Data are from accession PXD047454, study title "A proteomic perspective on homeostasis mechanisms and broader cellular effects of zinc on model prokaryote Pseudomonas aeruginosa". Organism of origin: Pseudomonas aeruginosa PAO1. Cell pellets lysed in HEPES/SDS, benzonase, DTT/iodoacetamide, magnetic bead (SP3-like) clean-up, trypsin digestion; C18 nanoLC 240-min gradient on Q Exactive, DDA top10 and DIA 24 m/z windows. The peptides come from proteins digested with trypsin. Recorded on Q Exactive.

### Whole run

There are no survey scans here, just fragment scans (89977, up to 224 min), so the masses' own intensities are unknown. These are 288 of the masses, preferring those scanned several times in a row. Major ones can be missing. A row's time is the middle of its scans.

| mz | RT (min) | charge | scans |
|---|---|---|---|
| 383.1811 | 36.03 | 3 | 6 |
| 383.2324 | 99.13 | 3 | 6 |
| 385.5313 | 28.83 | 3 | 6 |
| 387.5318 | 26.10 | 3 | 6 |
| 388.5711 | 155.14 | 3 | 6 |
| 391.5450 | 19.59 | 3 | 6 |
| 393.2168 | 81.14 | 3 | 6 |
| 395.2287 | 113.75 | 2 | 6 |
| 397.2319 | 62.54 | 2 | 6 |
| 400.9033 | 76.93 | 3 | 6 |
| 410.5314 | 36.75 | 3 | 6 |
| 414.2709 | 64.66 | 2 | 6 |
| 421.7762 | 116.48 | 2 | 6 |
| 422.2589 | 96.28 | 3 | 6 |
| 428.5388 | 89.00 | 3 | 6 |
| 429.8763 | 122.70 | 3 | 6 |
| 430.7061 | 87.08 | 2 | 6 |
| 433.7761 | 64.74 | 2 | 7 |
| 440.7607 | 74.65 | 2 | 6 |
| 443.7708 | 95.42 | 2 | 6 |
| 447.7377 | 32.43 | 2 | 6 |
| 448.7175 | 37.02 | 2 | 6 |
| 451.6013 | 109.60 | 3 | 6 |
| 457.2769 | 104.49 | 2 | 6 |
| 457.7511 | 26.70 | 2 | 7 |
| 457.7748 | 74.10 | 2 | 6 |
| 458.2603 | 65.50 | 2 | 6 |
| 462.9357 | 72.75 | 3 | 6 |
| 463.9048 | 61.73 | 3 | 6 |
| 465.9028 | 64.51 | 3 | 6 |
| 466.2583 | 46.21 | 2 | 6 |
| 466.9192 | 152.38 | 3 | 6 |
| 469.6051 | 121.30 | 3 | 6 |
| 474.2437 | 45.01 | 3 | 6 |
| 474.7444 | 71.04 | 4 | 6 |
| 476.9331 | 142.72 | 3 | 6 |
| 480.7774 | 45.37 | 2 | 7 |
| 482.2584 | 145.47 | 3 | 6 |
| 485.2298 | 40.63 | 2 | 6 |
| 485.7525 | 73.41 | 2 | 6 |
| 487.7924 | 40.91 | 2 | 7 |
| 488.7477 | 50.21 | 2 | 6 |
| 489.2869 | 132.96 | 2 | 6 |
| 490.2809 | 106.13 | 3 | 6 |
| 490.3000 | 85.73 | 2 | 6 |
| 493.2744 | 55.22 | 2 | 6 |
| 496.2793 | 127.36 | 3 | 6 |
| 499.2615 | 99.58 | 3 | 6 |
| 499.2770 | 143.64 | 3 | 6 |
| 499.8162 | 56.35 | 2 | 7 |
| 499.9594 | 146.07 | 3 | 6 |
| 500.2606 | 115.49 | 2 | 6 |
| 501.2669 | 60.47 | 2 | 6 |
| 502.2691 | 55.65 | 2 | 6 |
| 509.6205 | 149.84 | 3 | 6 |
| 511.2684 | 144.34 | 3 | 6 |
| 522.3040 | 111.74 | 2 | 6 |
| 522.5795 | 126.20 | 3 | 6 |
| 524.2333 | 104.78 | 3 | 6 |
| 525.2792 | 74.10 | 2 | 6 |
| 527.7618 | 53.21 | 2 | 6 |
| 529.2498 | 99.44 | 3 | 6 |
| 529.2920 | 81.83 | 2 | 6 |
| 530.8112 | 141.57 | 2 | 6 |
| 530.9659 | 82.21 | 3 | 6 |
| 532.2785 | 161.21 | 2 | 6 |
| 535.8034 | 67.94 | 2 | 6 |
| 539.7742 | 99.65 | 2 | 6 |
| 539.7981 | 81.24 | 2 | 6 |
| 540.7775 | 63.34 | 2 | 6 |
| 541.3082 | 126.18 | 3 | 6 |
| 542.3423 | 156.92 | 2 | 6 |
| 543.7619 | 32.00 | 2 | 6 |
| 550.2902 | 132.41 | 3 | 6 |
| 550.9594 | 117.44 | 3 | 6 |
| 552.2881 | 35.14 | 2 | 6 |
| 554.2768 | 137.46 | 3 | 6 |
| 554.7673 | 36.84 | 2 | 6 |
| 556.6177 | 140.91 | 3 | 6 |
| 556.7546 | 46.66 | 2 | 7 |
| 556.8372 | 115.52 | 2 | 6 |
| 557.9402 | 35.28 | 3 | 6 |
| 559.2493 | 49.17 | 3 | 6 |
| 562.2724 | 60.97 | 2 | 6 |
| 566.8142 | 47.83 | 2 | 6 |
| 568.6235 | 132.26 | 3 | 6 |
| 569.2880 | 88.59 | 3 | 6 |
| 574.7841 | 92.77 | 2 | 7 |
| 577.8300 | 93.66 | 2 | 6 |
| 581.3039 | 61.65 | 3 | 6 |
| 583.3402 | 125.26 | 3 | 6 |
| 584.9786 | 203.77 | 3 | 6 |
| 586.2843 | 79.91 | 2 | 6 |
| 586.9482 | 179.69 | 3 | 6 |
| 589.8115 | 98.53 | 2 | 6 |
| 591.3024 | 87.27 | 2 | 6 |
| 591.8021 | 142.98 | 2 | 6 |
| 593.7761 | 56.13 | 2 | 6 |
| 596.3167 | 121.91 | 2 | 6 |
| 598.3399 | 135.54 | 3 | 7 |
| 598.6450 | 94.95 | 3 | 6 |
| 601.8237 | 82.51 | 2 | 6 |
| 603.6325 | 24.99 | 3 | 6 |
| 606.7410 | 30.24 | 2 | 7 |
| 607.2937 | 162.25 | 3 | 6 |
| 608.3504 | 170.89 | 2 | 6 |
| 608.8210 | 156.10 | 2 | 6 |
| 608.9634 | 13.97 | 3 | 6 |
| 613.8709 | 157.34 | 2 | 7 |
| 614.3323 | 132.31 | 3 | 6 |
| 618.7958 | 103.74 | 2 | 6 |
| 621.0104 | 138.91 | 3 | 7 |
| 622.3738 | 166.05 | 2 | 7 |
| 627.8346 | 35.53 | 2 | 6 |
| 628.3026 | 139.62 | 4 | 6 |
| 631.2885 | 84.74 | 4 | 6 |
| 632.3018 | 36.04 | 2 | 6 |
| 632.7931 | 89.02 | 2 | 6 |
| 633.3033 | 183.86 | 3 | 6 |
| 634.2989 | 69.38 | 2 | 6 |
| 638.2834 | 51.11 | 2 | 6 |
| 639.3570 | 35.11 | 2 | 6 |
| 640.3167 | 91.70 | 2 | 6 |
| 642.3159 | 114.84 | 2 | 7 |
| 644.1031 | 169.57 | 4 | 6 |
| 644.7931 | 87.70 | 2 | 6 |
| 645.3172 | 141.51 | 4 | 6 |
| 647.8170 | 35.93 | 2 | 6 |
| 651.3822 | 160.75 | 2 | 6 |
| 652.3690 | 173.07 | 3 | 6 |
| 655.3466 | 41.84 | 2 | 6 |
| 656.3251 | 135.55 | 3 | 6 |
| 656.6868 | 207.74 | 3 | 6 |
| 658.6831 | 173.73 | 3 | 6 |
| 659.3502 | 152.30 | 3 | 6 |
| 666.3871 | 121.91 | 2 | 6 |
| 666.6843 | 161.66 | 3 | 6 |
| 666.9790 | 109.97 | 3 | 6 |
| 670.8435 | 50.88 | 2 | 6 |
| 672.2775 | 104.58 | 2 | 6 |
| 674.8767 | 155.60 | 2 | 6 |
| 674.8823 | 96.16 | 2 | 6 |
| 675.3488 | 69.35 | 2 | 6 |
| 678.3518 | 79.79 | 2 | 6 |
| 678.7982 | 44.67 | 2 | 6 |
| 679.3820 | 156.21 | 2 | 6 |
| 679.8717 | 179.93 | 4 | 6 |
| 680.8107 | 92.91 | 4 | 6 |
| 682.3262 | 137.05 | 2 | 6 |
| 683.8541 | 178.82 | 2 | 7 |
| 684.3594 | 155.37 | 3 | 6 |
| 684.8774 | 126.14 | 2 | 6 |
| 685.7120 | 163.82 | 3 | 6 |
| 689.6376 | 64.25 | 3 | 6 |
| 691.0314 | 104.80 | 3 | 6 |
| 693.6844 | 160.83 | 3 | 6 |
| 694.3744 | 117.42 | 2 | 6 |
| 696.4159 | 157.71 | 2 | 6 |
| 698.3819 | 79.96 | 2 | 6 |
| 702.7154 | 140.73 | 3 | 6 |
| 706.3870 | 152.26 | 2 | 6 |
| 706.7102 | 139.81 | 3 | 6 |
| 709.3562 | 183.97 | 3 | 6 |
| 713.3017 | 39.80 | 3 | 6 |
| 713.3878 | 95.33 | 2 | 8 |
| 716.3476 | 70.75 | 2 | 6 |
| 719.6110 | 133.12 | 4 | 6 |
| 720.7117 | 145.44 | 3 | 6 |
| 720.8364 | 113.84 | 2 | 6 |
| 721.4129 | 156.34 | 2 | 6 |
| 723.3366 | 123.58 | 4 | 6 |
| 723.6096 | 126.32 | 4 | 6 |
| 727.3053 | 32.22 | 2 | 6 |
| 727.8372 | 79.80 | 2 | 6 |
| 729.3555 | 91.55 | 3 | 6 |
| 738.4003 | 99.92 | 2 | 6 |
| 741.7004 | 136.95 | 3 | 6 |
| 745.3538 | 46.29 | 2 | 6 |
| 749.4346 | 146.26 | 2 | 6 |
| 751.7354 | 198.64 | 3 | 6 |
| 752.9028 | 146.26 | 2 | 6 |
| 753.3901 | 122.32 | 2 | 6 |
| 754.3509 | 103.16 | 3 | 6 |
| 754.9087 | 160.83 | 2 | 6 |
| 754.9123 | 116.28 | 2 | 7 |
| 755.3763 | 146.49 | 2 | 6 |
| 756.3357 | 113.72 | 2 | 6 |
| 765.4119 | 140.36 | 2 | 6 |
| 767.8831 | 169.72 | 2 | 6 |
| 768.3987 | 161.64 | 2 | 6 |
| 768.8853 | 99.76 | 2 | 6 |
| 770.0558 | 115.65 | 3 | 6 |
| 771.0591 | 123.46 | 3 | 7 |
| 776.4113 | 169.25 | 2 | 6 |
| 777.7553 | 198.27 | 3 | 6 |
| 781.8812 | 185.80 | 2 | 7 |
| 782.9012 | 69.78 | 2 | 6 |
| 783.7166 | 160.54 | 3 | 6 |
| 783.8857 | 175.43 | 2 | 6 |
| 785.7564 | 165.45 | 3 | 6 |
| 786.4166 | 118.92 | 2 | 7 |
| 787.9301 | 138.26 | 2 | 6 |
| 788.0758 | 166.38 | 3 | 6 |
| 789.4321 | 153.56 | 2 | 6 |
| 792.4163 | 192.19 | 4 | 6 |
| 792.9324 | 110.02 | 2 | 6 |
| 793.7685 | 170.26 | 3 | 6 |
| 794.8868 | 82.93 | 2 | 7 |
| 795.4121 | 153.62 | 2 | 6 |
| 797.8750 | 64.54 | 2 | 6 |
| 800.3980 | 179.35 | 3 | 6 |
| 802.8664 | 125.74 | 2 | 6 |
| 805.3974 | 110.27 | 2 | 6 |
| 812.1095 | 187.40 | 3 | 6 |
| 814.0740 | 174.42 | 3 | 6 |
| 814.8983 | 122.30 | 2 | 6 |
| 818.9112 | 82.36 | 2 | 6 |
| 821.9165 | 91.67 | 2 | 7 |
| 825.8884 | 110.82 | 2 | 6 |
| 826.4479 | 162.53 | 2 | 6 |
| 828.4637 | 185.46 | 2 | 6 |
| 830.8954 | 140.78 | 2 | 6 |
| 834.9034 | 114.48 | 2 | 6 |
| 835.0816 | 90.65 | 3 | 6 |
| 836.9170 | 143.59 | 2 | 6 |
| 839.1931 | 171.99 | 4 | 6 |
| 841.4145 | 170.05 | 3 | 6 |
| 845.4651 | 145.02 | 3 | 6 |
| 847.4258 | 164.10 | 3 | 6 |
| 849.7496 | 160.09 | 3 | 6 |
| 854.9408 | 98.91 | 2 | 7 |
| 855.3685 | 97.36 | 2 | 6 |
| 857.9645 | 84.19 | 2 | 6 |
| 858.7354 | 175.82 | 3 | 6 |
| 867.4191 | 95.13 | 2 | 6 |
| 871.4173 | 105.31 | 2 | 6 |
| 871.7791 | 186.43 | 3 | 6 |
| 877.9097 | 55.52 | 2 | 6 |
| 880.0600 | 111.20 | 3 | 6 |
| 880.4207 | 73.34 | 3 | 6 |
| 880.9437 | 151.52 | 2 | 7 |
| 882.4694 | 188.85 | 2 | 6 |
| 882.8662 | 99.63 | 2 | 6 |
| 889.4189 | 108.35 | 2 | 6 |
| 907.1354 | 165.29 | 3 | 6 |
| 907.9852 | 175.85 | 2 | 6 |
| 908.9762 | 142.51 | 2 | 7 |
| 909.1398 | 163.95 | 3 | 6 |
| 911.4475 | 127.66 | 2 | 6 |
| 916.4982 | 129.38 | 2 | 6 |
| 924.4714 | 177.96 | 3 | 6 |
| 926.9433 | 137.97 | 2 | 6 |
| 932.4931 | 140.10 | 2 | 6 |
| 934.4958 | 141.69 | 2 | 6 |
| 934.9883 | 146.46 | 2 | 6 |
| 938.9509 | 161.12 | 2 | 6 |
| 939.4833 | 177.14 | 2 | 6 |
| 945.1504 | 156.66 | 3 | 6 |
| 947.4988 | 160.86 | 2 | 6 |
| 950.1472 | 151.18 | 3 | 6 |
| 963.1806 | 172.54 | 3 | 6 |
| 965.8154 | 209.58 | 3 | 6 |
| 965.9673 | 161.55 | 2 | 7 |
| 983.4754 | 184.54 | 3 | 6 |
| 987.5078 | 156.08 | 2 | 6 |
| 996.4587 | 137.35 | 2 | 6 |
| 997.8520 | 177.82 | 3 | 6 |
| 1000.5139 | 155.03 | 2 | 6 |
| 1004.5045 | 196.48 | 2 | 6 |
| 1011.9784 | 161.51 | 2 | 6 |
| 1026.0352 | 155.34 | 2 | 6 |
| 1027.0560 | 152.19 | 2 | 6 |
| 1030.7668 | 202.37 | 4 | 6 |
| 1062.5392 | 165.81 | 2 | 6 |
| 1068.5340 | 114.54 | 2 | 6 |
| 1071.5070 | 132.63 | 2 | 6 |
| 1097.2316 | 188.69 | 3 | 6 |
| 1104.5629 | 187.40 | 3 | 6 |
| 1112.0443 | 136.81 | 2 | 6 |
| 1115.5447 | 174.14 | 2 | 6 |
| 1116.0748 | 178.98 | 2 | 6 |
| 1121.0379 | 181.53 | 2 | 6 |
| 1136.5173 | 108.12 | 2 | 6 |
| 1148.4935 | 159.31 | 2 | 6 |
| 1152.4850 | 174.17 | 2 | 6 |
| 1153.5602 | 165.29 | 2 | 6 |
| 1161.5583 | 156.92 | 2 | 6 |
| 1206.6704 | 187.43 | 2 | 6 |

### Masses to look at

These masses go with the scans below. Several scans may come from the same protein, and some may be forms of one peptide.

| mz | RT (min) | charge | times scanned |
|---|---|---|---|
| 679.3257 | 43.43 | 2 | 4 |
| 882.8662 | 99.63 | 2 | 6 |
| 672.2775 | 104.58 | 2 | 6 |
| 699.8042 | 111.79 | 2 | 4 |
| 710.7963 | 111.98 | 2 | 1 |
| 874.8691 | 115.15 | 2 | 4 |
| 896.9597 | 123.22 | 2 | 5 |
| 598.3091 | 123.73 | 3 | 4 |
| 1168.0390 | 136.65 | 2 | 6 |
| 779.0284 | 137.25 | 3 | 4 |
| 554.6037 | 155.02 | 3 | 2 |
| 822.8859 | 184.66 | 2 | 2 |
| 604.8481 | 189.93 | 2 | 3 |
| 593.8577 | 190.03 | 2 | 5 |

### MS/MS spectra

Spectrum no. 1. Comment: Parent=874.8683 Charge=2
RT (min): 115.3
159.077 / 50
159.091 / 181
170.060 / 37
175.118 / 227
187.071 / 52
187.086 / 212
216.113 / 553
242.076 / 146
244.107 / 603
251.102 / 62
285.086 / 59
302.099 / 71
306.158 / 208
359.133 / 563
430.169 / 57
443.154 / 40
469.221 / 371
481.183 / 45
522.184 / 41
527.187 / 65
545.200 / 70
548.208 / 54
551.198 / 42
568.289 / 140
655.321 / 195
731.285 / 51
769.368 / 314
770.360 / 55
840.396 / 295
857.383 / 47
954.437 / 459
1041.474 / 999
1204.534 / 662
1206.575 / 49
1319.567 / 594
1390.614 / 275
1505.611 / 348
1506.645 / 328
Labelled peaks:
y1 175.12
y2 306.16
y3 469.22
y4 568.29
y5 655.32
y6 769.37
y7 840.40
y8 954.44
y9 1041.47
y10 1204.53
y11 1319.57
y12 1390.61
y13 1505.61
b2 244.11
b3 359.13
b4 430.17
b5 545.20
b5-18 527.19
a2 216.11
int. DA-28 159.08
int. DA 187.07
int. YS 251.10
int. DAD 302.10
imm(W) 159.09
Putative IDs:
1. GWDADYSNANSVYMR - 99%

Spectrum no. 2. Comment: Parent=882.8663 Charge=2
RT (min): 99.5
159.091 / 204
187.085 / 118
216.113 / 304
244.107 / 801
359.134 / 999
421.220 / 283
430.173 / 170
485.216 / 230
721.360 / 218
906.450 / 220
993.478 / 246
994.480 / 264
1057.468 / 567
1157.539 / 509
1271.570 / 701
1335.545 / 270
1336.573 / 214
Relative to scan 1, this peptide measures about 16.00 Da heavier. Shared peaks include scan 1's b2, b3 and b4. Moved by the same mass: scan 1's y3 to 485.22, y9 to 1057.47.
Labelled peaks:
y3 485.22
y9 1057.47
b2 244.11
b3 359.13
b4 430.17
y3-64 421.22
y6-64 721.36
y9-64 993.48
y11-64 1271.57
a2 216.11
imm(W) 159.09
y9-64 M+1 994.48
Putative IDs:
1. GWDADYSNANSVYM[+15.9949]R - 90%

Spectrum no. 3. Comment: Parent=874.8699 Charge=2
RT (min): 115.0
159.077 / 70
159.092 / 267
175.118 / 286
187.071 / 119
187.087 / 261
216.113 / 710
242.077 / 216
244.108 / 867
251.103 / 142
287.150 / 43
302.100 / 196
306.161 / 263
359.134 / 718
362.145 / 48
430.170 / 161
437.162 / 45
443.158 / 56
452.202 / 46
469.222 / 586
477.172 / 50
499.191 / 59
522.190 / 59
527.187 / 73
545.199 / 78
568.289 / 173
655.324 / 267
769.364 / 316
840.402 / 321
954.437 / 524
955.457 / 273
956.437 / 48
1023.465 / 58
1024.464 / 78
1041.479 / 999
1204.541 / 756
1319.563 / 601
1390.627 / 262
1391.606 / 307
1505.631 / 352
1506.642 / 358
The same precursor as scan 1 and at about the same time. Shared peaks include scan 1's y5, y6, y7, y8, y9, y10, y11 and y13.
Labelled peaks:
y1 175.12
y2 306.16
y3 469.22
y4 568.29
y5 655.32
y6 769.36
y7 840.40
y8 954.44
y9 1041.48
y10 1204.54
y11 1319.56
y13 1505.63
b2 244.11
b3 359.13
b4 430.17
b5 545.20
y9-18 1023.47
b5-18 527.19
a2 216.11
int. DA-28 159.08
int. DA 187.07
int. YS 251.10
int. DAD 302.10
imm(W) 159.09
y13 M+1 1506.64
Putative IDs:
1. GWDADYSNANSVYMR - 99%

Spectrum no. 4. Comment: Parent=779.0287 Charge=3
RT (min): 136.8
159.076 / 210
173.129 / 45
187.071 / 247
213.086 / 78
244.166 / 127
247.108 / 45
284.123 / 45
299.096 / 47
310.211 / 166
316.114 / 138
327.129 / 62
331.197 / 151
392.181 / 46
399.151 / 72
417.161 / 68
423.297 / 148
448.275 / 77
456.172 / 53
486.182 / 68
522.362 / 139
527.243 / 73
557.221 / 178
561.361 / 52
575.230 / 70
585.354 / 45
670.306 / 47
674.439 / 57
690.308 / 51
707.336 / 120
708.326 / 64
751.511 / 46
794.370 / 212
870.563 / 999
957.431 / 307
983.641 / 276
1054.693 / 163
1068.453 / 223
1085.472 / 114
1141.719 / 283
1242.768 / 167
Labelled peaks:
y2 244.17
y3 331.20
y6 707.34
y7 794.37
y8 957.43
b6 708.33
y9-17 1068.45
b2-17 213.09
b3-18 327.13
b5-18 527.24
b6-18 690.31
int. YLD 392.18
Putative IDs:
1. QTDSIYLDNSIQYSDFNSPK - 90%

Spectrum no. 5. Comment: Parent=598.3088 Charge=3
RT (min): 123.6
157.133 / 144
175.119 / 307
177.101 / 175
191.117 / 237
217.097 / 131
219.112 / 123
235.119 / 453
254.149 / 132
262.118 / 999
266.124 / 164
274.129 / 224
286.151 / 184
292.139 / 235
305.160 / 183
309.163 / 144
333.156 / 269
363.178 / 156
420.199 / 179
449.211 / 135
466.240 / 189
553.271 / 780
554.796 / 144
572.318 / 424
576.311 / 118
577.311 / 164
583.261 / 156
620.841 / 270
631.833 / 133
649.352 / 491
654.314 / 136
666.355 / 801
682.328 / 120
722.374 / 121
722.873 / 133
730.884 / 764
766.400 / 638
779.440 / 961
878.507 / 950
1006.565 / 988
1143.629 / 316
Labelled peaks:
y1 175.12
y3 466.24
y4 553.27
y5 666.36
y6 779.44
y7 878.51
y8 1006.57
y9 1143.63
y9(2+) 572.32
y10(2+) 620.84
y11(2+) 649.35
y12(2+) 730.88
y13(2+) 766.40
b3 262.12
b4 333.16
y2-17 286.15
y3-17 449.21
y12-17(2+) 722.37
a4 305.16
int. FA-28 191.12
int. FA 219.11
int. PH 235.12
int. HQ 266.12
int. GPH 292.14
int. PHQ 363.18
int. GPHQ 420.20
y12-17(2+) M+1 722.87
Putative IDs:
1. GGFAYGPHQVLLSYQR - 99%

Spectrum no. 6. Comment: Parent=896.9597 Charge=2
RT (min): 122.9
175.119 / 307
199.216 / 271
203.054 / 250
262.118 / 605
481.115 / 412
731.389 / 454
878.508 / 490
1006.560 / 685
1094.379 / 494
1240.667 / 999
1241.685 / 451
Same neutral mass as scan 5, at another charge. Recurring here: that scan's b3, y1, y7 and y8.
Labelled peaks:
y1 175.12
y7 878.51
y8 1006.56
b3 262.12
Putative IDs:
1. GGFAYGPHQVLLSYQR - 90%

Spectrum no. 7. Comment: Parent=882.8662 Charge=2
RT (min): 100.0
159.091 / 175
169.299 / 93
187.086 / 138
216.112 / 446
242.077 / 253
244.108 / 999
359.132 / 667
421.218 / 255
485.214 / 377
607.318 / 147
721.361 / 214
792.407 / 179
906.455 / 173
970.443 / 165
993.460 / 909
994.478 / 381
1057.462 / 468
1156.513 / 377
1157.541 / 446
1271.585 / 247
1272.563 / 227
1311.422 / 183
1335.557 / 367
The same precursor as scan 2. Shared peaks include that scan's b2, b3, y3 and y9.
Labelled peaks:
y3 485.21
y8 970.44
y9 1057.46
y11 1335.56
b2 244.11
b3 359.13
y3-64 421.22
y5-64 607.32
y6-64 721.36
a2 216.11
imm(W) 159.09
Putative IDs:
1. GWDADYSNANSVYM[+15.9949]R - 90%

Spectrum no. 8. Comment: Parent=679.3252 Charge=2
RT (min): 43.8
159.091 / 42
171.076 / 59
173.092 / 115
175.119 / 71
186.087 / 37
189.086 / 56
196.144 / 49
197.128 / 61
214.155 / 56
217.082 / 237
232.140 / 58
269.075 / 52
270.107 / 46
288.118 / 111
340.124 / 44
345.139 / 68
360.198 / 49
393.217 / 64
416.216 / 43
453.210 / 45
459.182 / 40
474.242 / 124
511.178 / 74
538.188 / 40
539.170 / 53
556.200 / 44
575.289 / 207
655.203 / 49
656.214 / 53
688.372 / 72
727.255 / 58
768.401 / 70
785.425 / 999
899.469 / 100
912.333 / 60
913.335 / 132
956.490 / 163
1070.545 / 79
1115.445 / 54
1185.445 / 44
Labelled peaks:
y1 175.12
y2 232.14
y3 360.20
y4 474.24
y5 575.29
y6 688.37
y7 785.43
y7(2+) 393.22
y8 899.47
y9 956.49
b2 217.08
b3 288.12
b5 459.18
y7-17 768.40
b3-18 270.11
b6-17 556.20
a2 189.09
int. AN 186.09
Putative IDs:
1. TDANGNPLTNQGR - 99%

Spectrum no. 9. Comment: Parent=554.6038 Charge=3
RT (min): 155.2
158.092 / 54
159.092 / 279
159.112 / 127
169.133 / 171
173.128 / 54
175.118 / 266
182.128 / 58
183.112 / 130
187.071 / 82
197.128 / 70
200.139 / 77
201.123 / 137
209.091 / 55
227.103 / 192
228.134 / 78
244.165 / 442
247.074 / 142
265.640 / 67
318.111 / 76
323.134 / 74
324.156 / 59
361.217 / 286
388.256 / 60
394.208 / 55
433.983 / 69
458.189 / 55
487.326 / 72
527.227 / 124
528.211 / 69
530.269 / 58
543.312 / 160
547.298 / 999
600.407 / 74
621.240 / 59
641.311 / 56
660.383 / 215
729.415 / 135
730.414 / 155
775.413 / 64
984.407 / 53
Labelled peaks:
y1 175.12
y3 361.22
y4 547.30
y5 660.38
y6 775.41
b2 228.13
y1-17 158.09
y4-17 530.27
y4-17(2+) 265.64
b5-18 527.23
b5-17 528.21
b9-18 984.41
a2 200.14
int. GE 187.07
int. MGE 318.11
int. LDND 458.19
imm(W) 159.09
Putative IDs:
1. QVMGELDNDIWSVR - 90%

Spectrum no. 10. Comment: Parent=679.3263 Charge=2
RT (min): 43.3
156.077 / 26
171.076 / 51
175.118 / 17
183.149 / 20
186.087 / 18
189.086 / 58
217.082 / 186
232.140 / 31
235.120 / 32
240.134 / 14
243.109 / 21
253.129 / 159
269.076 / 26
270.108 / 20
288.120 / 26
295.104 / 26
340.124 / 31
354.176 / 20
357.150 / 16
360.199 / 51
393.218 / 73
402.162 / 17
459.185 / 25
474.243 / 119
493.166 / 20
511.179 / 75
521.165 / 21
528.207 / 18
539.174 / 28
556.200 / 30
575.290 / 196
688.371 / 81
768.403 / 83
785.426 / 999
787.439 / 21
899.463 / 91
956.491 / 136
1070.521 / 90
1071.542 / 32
The same precursor as scan 8. Shared peaks include scan 8's y3, y4, y5, y6, y7, y7(2+), y8 and y9.
Labelled peaks:
y1 175.12
y2 232.14
y3 360.20
y4 474.24
y5 575.29
y6 688.37
y7 785.43
y7(2+) 393.22
y8 899.46
y9 956.49
y10 1070.52
b2 217.08
b3 288.12
b4 402.16
b5 459.19
y7-17 768.40
b3-18 270.11
b6-17 556.20
a2 189.09
int. AN 186.09
int. NQ 243.11
int. ANGN 357.15
Putative IDs:
1. TDANGNPLTNQGR - 99%

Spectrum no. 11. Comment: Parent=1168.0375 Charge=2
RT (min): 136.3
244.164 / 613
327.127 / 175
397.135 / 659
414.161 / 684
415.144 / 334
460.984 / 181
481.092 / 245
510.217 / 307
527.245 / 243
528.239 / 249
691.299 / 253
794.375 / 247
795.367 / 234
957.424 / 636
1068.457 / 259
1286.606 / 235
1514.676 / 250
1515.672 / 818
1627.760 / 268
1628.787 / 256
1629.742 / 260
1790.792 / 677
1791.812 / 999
The same neutral mass as scan 4, in a different charge state. Shared peaks include that scan's y2, y7 and y8.
Labelled peaks:
y2 244.16
y7 794.38
y8 957.42
y13 1514.68
y14 1627.76
y15 1790.79
y9-17 1068.46
b3-18 327.13
b4-18 414.16
b4-17 415.14
b5-18 527.25
b5-17 528.24
b6-17 691.30
Putative IDs:
1. QTDSIYLDNSIQYSDFNSPK - 90%

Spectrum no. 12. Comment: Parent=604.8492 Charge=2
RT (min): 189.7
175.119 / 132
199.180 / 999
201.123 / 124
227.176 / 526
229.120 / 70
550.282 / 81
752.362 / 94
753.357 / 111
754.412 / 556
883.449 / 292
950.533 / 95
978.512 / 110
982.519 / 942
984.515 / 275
Labelled peaks:
y7 883.45
y8 982.52
b2 227.18
b8 978.51
a2 199.18
a8 950.53
Putative IDs:
1. LIVEYPLQVL plus a sodium ion in place of a proton (+21.982 Da), site not determined - 40%

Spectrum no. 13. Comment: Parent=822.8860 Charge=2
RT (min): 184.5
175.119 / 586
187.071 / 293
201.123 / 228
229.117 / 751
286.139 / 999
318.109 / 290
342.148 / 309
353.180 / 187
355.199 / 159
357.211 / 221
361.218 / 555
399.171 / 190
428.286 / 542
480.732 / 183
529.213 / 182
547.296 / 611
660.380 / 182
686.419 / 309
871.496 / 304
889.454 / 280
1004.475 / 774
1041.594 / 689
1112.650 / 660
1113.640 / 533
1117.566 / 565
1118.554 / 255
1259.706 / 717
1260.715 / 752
Relative to scan 9, this peptide measures about 17.03 Da lighter. Shared peaks include that scan's y1, y3, y4 and y5.
Labelled peaks:
y1 175.12
y3 361.22
y4 547.30
y5 660.38
y7 889.45
y8 1004.48
y9 1117.57
b3 342.15
b4 399.17
int. MGE 318.11
Putative IDs:
1. [-17.0265]-QVMGELDNDIWSVR - 99%
Likely interfering peptide: DLGVFAGLANPLTVTR/2 at m/z 822.46, with b2 229.12, b3 286.14, y6 686.42, y8 871.50, y12 1259.71

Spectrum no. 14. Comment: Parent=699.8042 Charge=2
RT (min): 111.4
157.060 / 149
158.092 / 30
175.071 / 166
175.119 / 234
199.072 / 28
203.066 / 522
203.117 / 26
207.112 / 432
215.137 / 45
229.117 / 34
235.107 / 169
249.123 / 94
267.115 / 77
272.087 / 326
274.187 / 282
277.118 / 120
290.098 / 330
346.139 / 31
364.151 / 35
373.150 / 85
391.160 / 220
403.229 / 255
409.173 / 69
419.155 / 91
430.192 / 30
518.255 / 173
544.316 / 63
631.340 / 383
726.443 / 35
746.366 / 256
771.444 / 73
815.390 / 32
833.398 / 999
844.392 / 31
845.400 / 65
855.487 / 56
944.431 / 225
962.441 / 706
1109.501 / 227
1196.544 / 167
Labelled peaks:
y1 175.12
y2 274.19
y3 403.23
y4 518.26
y5 631.34
y6 746.37
y7 833.40
y8 962.44
y9 1109.50
y10 1196.54
b2 203.07
b3 290.10
y1-17 158.09
y7-18 815.39
y8-18 944.43
b3-18 272.09
b4-18 419.16
a2 175.07
int. SF-28 207.11
int. DL 229.12
int. SF 235.11
int. FE-28 249.12
int. FE 277.12
int. SFE-18 346.14
int. SFE 364.15
Putative IDs:
1. SDSFESDLDEVR - 99%

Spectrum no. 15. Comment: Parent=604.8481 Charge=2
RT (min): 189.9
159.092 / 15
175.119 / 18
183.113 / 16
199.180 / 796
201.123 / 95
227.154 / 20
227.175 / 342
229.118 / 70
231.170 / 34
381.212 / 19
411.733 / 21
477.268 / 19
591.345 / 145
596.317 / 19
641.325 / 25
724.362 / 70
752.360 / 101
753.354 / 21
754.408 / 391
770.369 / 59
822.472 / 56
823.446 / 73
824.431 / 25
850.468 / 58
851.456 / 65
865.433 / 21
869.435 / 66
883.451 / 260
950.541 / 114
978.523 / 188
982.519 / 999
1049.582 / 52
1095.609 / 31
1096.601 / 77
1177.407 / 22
Labelled peaks: -
Putative IDs: no confident match

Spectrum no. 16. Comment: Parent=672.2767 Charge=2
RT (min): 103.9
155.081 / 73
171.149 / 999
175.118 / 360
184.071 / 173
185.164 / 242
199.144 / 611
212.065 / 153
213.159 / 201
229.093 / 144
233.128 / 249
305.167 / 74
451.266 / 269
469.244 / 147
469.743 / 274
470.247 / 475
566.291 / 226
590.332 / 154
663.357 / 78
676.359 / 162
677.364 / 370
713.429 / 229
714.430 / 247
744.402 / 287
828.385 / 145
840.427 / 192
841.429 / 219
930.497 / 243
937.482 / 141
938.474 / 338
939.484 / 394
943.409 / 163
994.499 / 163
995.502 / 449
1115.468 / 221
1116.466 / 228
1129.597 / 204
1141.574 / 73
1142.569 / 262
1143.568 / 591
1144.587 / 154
Labelled peaks:
y1 175.12
y3 451.27
y4 566.29
y6 828.39
y7 943.41
y9 1115.47
b2 229.09
b2-17 212.07
y9 M+1 1116.47
Putative IDs:
1. NNGDDDFDYLR - 99%

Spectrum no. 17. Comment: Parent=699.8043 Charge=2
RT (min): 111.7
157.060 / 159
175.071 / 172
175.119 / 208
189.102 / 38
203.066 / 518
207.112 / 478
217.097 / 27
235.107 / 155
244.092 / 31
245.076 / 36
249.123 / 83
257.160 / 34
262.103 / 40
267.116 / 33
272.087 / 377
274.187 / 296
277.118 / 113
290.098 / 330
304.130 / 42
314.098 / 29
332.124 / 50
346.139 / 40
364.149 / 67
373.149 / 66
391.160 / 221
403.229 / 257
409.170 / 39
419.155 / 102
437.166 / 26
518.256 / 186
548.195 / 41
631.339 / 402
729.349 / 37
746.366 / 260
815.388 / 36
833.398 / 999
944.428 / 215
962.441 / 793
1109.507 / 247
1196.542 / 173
The same precursor as scan 14 and at about the same time. Recurring here: scan 14's y3, y4, y5, y6, y7, y8, y9 and y10.
Labelled peaks:
y1 175.12
y2 274.19
y3 403.23
y4 518.26
y5 631.34
y6 746.37
y7 833.40
y8 962.44
y9 1109.51
y10 1196.54
b2 203.07
b3 290.10
b4 437.17
y2-17 257.16
y7-18 815.39
y8-18 944.43
b3-18 272.09
b4-18 419.16
b5-18 548.20
a2 175.07
a3 262.10
a4 409.17
int. SF-28 207.11
int. SF-18 217.10
int. SF 235.11
int. DE 245.08
int. FE-28 249.12
int. FE 277.12
int. SFE-18 346.14
int. SFE 364.15
Putative IDs:
1. SDSFESDLDEVR - 99%

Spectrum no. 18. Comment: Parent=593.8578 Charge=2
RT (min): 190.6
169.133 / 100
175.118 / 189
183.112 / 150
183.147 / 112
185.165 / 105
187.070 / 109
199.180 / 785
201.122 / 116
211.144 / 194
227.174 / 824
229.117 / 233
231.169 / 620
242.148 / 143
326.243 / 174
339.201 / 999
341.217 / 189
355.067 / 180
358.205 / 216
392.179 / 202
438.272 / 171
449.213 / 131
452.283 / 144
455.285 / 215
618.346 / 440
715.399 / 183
Labelled peaks:
y2 231.17
b2 227.17
b3 326.24
b4 455.29
b5 618.35
b6 715.40
y3-18 341.22
a2 199.18
int. PL-28 183.15
int. VE-28 201.12
int. PL 211.14
int. VE 229.12
int. LQ 242.15
int. PLQ 339.20
int. VEY 392.18
int. PLQV 438.27
Putative IDs:
1. LIVEYPLQVL - 99%

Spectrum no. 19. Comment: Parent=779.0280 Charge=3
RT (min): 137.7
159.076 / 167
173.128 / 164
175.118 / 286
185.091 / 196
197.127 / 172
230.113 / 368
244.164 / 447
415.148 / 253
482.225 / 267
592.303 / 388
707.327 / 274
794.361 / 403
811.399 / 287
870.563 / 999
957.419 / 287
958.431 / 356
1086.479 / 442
The same neutral mass as scan 11, in a different charge state. Shared peaks include that scan's y2, y7 and y8.
Labelled peaks:
y2 244.16
y5 592.30
y6 707.33
y7 794.36
y8 957.42
b2 230.11
b4-17 415.15
int. SP 185.09
Putative IDs:
1. QTDSIYLDNSIQYSDFNSPK - 90%

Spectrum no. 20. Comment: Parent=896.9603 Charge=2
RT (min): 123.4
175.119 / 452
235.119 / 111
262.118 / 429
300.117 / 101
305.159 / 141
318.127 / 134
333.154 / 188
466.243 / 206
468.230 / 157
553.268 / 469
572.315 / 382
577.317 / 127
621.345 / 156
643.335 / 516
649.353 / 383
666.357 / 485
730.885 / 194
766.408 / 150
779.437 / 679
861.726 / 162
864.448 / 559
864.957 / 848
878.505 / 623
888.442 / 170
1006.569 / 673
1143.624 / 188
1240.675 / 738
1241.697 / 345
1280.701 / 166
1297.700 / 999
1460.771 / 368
Same precursor as scan 6. The peaks in common include that scan's b3, y1, y7 and y8.
Labelled peaks:
y1 175.12
y3 466.24
y4 553.27
y5 666.36
y6 779.44
y7 878.51
y8 1006.57
y9 1143.62
y9(2+) 572.32
y10 1240.68
y11 1297.70
y11(2+) 649.35
y12 1460.77
y12(2+) 730.89
y13(2+) 766.41
b3 262.12
b4 333.15
a4 305.16
parent-17(2+) 888.44
int. PH 235.12
Putative IDs:
1. GGFAYGPHQVLLSYQR - 99%

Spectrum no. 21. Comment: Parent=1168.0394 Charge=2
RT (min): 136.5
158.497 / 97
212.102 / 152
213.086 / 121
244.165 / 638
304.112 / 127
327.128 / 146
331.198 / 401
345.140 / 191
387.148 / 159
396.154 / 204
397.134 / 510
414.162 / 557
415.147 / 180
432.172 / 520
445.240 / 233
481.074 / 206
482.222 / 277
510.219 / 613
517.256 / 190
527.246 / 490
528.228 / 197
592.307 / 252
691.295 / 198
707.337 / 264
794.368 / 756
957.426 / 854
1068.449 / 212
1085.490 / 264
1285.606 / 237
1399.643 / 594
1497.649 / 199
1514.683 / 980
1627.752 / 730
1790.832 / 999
The same neutral mass as scan 4, at another charge and at about the same time. The peaks in common include that scan's y2, y3, y6, y7 and y8.
Labelled peaks:
y2 244.17
y3 331.20
y4 445.24
y5 592.31
y6 707.34
y7 794.37
y8 957.43
y9 1085.49
y11 1285.61
y12 1399.64
y13 1514.68
y14 1627.75
y15 1790.83
b3 345.14
b4 432.17
y13-17 1497.65
b2-18 212.10
b2-17 213.09
b3-18 327.13
b4-18 414.16
b4-17 415.15
b5-18 527.25
b5-17 528.23
b6-17 691.30
int. TDS 304.11
Putative IDs:
1. QTDSIYLDNSIQYSDFNSPK - 99%

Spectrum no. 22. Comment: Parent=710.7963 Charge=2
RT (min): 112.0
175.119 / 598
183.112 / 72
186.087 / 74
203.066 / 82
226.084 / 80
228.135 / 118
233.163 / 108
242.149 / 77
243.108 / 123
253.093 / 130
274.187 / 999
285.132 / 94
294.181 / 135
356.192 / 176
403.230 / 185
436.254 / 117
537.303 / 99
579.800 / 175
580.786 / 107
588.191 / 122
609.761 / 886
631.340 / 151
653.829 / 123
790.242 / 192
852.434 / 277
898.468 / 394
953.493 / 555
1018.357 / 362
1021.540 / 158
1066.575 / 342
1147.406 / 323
Relative to scan 17, the neutral mass is about 21.98 Da heavier. Recurring here: that scan's b2, y1, y2, y3 and y5.
Labelled peaks:
y1 175.12
y2 274.19
y3 403.23
y5 631.34
y10(2+) 609.76
b2 203.07
b5 588.19
b7 790.24
b9 1018.36
b10 1147.41
Putative IDs:
1. SDSFESDLDEVR with a sodium ion in place of a proton (+21.982 Da); the site is not settled - 90%

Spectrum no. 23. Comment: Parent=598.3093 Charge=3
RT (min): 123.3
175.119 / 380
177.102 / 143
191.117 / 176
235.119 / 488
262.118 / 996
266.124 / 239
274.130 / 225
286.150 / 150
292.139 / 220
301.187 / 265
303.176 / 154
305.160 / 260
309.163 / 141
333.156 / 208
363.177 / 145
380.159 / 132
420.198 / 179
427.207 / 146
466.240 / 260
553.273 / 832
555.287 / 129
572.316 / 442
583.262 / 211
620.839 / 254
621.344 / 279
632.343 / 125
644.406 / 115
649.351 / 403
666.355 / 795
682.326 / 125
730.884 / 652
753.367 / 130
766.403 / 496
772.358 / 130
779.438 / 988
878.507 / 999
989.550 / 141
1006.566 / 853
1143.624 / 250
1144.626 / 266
The same neutral mass as scan 20, in a different charge state and at about the same time. Shared peaks include scan 20's y6, y7, y8, y9, y9(2+), y11(2+), y12(2+) and y13(2+).
Labelled peaks:
y1 175.12
y2 303.18
y3 466.24
y4 553.27
y5 666.36
y6 779.44
y7 878.51
y8 1006.57
y9 1143.62
y9(2+) 572.32
y11(2+) 649.35
y12(2+) 730.88
y13(2+) 766.40
b3 262.12
b4 333.16
y2-17 286.15
a4 305.16
int. PH 235.12
int. HQ 266.12
int. GPH 292.14
int. PHQ 363.18
int. GPHQ 420.20
y9 M+1 1144.63
Putative IDs:
1. GGFAYGPHQVLLSYQR - 99%

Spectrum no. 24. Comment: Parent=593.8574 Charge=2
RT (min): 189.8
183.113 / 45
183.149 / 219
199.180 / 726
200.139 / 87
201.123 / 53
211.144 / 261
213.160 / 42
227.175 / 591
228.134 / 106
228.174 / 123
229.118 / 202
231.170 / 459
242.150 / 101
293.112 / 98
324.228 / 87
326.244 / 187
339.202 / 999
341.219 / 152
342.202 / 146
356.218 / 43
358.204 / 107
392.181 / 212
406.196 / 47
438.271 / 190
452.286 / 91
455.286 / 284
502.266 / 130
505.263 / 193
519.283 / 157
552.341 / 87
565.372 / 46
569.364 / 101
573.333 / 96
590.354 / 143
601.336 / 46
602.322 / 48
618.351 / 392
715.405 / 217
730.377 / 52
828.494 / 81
Same precursor as scan 18. The peaks in common include that scan's b2, b3, b4, b5, b6 and y2.
Labelled peaks:
y2 231.17
y5 569.36
b2 227.18
b3 326.24
b4 455.29
b5 618.35
b6 715.41
b7 828.49
y2-18 213.16
y3-18 341.22
y3-17 342.20
y5-17 552.34
a2 199.18
a5 590.35
int. PL-28 183.15
int. QV-28 200.14
int. VE-28 201.12
int. PL 211.14
int. QV 228.13
int. VE 229.12
int. LQ 242.15
int. EY 293.11
int. PLQ 339.20
int. VEY 392.18
int. PLQV 438.27
int. YPLQ 502.27
int. IVEY 505.26
Putative IDs:
1. LIVEYPLQVL - 99%

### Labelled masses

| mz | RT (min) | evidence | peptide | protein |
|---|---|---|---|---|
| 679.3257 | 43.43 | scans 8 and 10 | TDANGNPLTNQGR | opdT |
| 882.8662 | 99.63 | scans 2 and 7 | GWDADYSNANSVYM[+15.9949]R | opdT |
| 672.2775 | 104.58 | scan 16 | NNGDDDFDYLR | opdT |
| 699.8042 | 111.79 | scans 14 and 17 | SDSFESDLDEVR | opdT |
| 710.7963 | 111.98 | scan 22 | SDSFESDLDEVR + a sodium ion in place of a proton (+21.982 Da) (site open) | opdT |
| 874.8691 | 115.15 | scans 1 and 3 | GWDADYSNANSVYMR | opdT |
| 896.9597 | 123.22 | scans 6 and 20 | GGFAYGPHQVLLSYQR | opdT |
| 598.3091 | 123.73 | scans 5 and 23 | GGFAYGPHQVLLSYQR | opdT |
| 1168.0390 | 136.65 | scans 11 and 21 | QTDSIYLDNSIQYSDFNSPK | opdT |
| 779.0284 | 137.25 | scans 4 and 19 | QTDSIYLDNSIQYSDFNSPK | opdT |
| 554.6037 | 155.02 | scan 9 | QVMGELDNDIWSVR | opdT |
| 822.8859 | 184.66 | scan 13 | [-17.0265]-QVMGELDNDIWSVR | opdT |
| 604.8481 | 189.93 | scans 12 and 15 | LIVEYPLQVL with a sodium ion in place of a proton (+21.982 Da); the site is not settled (only a guess) | opdT, if the peptide is right |
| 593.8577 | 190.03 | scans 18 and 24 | LIVEYPLQVL | opdT |

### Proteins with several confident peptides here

- Scans 1, 2, 3, 4, 5, 6, 7, 8, 9, 10, 11, 13, 14, 16, 17, 18, 19, 20, 21, 22, 23 and 24: 8 peptides of Tyrosine porin OpdT (opdT, Q9I0X7). These scans cover residues 281-341, 370-397 and 427-448 of its 448 residues. Scan 12 may belong here too.